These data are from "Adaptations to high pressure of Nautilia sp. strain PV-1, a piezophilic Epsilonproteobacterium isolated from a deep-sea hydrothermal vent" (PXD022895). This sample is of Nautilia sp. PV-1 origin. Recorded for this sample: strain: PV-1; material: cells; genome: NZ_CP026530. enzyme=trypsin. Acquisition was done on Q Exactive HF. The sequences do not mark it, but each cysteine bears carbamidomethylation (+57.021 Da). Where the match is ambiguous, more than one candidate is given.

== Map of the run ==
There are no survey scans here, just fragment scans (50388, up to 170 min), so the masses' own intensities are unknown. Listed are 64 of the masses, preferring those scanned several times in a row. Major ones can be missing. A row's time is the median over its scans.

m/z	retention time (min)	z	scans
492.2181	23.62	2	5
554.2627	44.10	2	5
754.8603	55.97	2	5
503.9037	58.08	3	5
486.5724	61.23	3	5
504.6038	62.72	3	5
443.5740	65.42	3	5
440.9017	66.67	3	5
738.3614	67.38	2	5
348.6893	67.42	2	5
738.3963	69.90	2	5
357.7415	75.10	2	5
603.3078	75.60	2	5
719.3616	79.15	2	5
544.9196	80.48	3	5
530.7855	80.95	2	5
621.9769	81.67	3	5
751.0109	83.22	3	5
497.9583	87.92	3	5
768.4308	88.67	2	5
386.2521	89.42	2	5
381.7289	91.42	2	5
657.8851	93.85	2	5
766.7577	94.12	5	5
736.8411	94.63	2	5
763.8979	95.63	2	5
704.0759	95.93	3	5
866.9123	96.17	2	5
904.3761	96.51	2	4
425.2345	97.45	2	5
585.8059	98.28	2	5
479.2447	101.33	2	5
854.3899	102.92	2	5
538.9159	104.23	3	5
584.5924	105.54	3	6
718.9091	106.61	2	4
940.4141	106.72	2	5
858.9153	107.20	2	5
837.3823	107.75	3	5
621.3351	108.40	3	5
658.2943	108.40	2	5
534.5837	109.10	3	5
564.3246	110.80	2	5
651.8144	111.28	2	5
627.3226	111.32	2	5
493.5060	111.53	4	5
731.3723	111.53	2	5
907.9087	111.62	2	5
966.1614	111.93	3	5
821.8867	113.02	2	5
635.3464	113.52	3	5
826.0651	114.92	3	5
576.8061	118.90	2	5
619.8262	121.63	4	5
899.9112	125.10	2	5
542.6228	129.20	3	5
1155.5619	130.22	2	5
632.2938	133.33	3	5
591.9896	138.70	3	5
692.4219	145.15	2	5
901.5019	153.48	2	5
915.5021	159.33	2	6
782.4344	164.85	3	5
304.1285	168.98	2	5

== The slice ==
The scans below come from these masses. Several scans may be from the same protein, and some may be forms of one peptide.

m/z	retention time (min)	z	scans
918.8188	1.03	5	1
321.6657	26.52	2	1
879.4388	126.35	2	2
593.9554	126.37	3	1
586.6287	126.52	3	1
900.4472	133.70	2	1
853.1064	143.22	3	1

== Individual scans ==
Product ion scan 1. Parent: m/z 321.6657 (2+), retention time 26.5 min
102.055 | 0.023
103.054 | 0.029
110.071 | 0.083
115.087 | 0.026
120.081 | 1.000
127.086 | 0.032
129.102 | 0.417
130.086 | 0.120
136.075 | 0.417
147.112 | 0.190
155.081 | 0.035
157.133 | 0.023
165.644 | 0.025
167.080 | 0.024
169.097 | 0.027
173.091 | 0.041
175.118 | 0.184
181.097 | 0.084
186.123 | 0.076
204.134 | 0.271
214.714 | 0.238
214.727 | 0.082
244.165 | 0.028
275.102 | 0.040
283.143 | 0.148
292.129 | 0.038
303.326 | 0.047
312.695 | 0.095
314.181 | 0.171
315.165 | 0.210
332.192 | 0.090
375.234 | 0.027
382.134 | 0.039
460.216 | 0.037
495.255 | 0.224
Proposed peptide: no confident match

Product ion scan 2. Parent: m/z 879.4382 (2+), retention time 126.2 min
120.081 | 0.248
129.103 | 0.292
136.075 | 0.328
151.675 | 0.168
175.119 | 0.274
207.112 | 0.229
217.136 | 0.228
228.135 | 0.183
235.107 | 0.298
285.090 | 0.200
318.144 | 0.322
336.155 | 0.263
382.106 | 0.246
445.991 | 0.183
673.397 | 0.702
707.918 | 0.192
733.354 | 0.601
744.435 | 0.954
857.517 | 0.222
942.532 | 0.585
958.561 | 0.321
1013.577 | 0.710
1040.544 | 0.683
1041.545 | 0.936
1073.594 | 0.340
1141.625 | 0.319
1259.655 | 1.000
Proposed peptide: SFTYGEDTLAGSIAAVR
Match confidence: secure, 99%
Source protein: DUF3373 domain-containing protein (NAMH_1517, B9L6B9, Nautilia profundicola)
Peak annotations: 120.081 is Imm-F; 136.075 is Imm-Y; 175.119 is y1; 207.112 is a2; 235.107 is b2; 318.144 is b3-H2O; 336.155 is b3; 673.397 is y7; 744.435 is y8; 857.517 is y9; 958.561 is y10; 1073.594 is y11; 1259.655 is y13

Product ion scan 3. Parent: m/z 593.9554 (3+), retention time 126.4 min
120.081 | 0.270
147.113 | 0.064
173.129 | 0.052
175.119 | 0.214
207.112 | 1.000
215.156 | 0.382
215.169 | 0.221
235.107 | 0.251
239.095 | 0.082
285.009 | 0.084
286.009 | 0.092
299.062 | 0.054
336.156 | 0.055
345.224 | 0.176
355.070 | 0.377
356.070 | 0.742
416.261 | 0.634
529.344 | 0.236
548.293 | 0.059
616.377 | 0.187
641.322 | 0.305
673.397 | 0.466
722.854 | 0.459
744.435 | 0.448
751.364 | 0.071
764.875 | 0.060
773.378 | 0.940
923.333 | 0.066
Against scan 2, this peptide measures about 21.98 Da heavier. The peaks in common include that scan's b2, b3, y1, y7 and y8.
Proposed peptide: SFTYGEDTLAGSIAAVR plus a sodium ion in place of a proton (+21.982 Da), site not determined
Match confidence: probable, 90%
Source protein: DUF3373 domain-containing protein (NAMH_1517, B9L6B9, Nautilia profundicola)
Peak annotations: 120.081 is Imm-F; 175.119 is y1; 207.112 is a2; 235.107 is b2; 336.156 is b3; 345.224 is y3; 416.261 is y4; 529.344 is y5; 548.293 is y11(2+); 616.377 is y6; 641.322 is y13(2+); 673.397 is y7; 722.854 is y14(2+); 744.435 is y8; 773.378 is y15(2+); 923.333 is b8

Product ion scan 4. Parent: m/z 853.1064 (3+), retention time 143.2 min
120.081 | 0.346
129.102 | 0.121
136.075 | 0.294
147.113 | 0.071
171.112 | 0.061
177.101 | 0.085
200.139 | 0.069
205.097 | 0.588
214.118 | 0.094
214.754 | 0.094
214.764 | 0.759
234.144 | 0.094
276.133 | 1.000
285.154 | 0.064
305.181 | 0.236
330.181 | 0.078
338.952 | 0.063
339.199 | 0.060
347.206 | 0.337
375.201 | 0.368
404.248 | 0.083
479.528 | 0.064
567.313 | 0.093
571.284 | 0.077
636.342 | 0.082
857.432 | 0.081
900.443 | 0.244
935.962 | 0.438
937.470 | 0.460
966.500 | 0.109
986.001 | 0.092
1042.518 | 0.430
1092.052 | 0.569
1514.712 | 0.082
Proposed peptide: none found

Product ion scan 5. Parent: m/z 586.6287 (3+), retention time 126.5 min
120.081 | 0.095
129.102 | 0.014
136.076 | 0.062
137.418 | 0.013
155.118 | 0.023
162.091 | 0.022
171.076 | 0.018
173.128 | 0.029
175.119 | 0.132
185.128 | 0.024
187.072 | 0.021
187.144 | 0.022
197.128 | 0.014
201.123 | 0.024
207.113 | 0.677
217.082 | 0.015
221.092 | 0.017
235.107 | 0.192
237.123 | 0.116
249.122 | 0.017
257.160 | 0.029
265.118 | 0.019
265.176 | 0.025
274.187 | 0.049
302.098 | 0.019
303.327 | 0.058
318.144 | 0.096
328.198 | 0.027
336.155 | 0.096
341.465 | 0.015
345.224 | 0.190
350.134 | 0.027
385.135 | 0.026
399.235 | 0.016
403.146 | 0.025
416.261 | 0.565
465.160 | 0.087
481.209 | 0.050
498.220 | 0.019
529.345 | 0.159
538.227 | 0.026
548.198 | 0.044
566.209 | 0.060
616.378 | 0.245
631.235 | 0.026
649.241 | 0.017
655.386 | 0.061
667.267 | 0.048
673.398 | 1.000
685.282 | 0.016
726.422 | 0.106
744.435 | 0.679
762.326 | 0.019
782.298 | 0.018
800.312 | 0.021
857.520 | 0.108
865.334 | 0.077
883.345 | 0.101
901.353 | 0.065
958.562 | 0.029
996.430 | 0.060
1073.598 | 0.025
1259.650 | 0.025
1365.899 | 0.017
The same neutral mass as scan 2, in a different charge state and at about the same time. Shared peaks include scan 2's b3, y1, y7, y8, y9, y10, y11 and y13.
Proposed peptide: SFTYGEDTLAGSIAAVR
Match confidence: secure, 99%
Source protein: DUF3373 domain-containing protein (NAMH_1517, B9L6B9, Nautilia profundicola)
Peak annotations: 120.081 is Imm-F; 136.076 is Imm-Y; 173.128 is int SI-CO; 175.119 is y1; 185.128 is int LA; 187.072 is int GE; 201.123 is int SI; 207.113 is a2; 217.082 is int DT; 221.092 is int YG; 235.107 is b2; 237.123 is int TY-CO; 249.122 is int FT; 257.160 is y2-NH3; 265.118 is int TY; 265.176 is y5(2+); 274.187 is y2; 302.098 is int GED; 318.144 is b3-H2O; 328.198 is y3-NH3; 336.155 is b3; 345.224 is y3; 350.134 is int YGE; 399.235 is y4-NH3; 403.146 is int GEDT; 416.261 is y4; 465.160 is int YGED; 481.209 is b4-H2O; 529.345 is y5; 538.227 is b5-H2O; 616.378 is y6; 655.386 is y7-H2O; 667.267 is b6-H2O; 673.398 is y7; 685.282 is b6; 726.422 is y8-H2O; 744.435 is y8; 782.298 is b7-H2O; 800.312 is b7; 857.520 is y9; 883.345 is b8-H2O; 901.353 is b8; 958.562 is y10; 996.430 is b9-H2O; 1073.598 is y11; 1259.650 is y13

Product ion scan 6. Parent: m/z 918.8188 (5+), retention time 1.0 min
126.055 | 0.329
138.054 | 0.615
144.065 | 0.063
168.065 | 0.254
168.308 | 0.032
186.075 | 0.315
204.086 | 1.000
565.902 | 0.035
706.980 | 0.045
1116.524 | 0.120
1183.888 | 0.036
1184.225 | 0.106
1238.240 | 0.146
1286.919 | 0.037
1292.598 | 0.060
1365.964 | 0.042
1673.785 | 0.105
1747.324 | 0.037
Proposed peptide: no confident match

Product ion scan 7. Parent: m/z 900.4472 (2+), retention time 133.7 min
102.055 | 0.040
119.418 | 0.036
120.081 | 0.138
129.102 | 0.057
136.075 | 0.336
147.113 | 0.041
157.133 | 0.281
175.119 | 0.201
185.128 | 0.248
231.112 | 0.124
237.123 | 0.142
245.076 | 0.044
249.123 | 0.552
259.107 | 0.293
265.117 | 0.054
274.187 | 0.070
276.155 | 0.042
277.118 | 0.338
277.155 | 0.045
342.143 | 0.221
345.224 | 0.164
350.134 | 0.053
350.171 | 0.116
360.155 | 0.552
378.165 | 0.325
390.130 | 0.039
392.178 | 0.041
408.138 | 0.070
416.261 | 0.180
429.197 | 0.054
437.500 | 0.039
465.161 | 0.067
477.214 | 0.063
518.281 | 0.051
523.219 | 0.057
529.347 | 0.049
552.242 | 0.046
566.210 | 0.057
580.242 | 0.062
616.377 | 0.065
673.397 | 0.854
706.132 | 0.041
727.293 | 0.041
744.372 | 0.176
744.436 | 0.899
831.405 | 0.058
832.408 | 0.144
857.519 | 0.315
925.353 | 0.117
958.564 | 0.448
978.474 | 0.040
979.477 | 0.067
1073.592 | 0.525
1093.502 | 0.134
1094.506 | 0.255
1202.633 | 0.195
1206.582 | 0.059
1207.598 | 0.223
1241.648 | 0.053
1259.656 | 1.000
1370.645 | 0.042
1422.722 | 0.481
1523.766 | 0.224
Against scan 5, this peptide measures about 42.02 Da heavier. The peaks in common include scan 5's y5, y6, y7, y8, y9, y10, y11 and y13. Shifted by that mass: that scan's b2 to 277.118, b3 to 378.165, b6 to 727.293.
Proposed peptide: [Acetyl]-SFTYGEDTLAGSIAAVR
Match confidence: probable, 85%
Runners-up: something else (outside chance, 15%)
Source protein: DUF3373 domain-containing protein (NAMH_1517, B9L6B9, Nautilia profundicola)
Peak annotations: 102.055 is a1; 120.081 is Imm-F; 136.075 is Imm-Y; 157.133 is int LA-CO; 175.119 is y1; 185.128 is int LA; 237.123 is int TY-CO; 245.076 is int ED; 249.123 is a2; 259.107 is b2-H2O; 265.117 is int TY; 274.187 is y2; 277.118 is b2; 345.224 is y3; 350.134 is int YGE; 350.171 is a3; 360.155 is b3-H2O; 378.165 is b3; 416.261 is y4; 465.161 is int YGED; 523.219 is b4-H2O; 529.347 is y5; 580.242 is b5-H2O; 616.377 is y6; 673.397 is y7; 727.293 is b6; 744.436 is y8; 857.519 is y9; 925.353 is b8-H2O; 958.564 is y10; 1073.592 is y11; 1202.633 is y12; 1241.648 is y13-H2O; 1259.656 is y13; 1422.722 is y14; 1523.766 is y15

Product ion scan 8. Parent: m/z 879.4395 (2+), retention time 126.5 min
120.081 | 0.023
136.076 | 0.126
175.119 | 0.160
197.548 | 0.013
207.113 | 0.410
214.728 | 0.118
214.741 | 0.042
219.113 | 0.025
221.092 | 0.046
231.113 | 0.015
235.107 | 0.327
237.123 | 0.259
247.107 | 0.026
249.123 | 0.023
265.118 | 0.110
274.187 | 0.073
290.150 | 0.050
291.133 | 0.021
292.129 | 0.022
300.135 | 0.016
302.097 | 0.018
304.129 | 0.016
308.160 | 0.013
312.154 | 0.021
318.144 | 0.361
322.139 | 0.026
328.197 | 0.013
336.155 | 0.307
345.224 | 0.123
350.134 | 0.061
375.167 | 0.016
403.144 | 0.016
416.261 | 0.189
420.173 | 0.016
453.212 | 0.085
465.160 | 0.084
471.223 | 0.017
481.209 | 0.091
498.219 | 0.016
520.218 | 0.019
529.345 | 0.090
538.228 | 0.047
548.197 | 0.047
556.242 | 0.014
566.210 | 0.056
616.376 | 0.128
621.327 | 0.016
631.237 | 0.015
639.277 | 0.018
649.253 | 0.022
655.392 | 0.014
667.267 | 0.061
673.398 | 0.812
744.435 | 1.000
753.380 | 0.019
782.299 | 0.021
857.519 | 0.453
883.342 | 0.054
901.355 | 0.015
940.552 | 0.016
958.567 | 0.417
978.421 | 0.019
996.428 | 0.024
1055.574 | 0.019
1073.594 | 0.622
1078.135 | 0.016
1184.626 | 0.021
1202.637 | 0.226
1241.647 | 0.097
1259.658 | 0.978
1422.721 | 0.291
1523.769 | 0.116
The same neutral mass as scan 5, at another charge and at about the same time. Shared peaks include scan 5's y5, y6, y7, y8, y9, y10, y11 and y13.
Proposed peptide: SFTYGEDTLAGSIAAVR
Match confidence: secure, 99%
Source protein: DUF3373 domain-containing protein (NAMH_1517, B9L6B9, Nautilia profundicola)
Peak annotations: 120.081 is Imm-F; 136.076 is Imm-Y; 175.119 is y1; 207.113 is a2; 221.092 is int YG; 231.113 is int FT-H2O; 235.107 is b2; 237.123 is int TY-CO; 247.107 is int TY-H2O; 249.123 is int FT; 265.118 is int TY; 274.187 is y2; 302.097 is int GED; 304.129 is int TYG-H2O; 308.160 is a3; 318.144 is b3-H2O; 322.139 is int TYG; 328.197 is y3-NH3; 336.155 is b3; 345.224 is y3; 350.134 is int YGE; 403.144 is int GEDT; 416.261 is y4; 465.160 is int YGED; 481.209 is b4-H2O; 529.345 is y5; 538.228 is b5-H2O; 556.242 is b5; 616.376 is y6; 621.327 is y13-H2O(2+); 655.392 is y7-H2O; 667.267 is b6-H2O; 673.398 is y7; 744.435 is y8; 753.380 is y15-H2O(2+); 782.299 is b7-H2O; 857.519 is y9; 883.342 is b8-H2O; 901.355 is b8; 940.552 is y10-H2O; 958.567 is y10; 996.428 is b9-H2O; 1055.574 is y11-H2O; 1073.594 is y11; 1184.626 is y12-H2O; 1202.637 is y12; 1241.647 is y13-H2O; 1259.658 is y13; 1422.721 is y14; 1523.769 is y15

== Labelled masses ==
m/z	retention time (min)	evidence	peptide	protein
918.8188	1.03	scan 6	unlabelled	-
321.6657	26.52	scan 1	unlabelled	-
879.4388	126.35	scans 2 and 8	SFTYGEDTLAGSIAAVR	DUF3373 domain-containing protein (B9L6B9)
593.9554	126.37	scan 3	SFTYGEDTLAGSIAAVR + a sodium ion in place of a proton (+21.982 Da) (site open)	DUF3373 domain-containing protein (B9L6B9)
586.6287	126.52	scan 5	SFTYGEDTLAGSIAAVR	DUF3373 domain-containing protein (B9L6B9)
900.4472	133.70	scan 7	[Acetyl]-SFTYGEDTLAGSIAAVR	DUF3373 domain-containing protein (B9L6B9)
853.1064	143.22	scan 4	unlabelled	-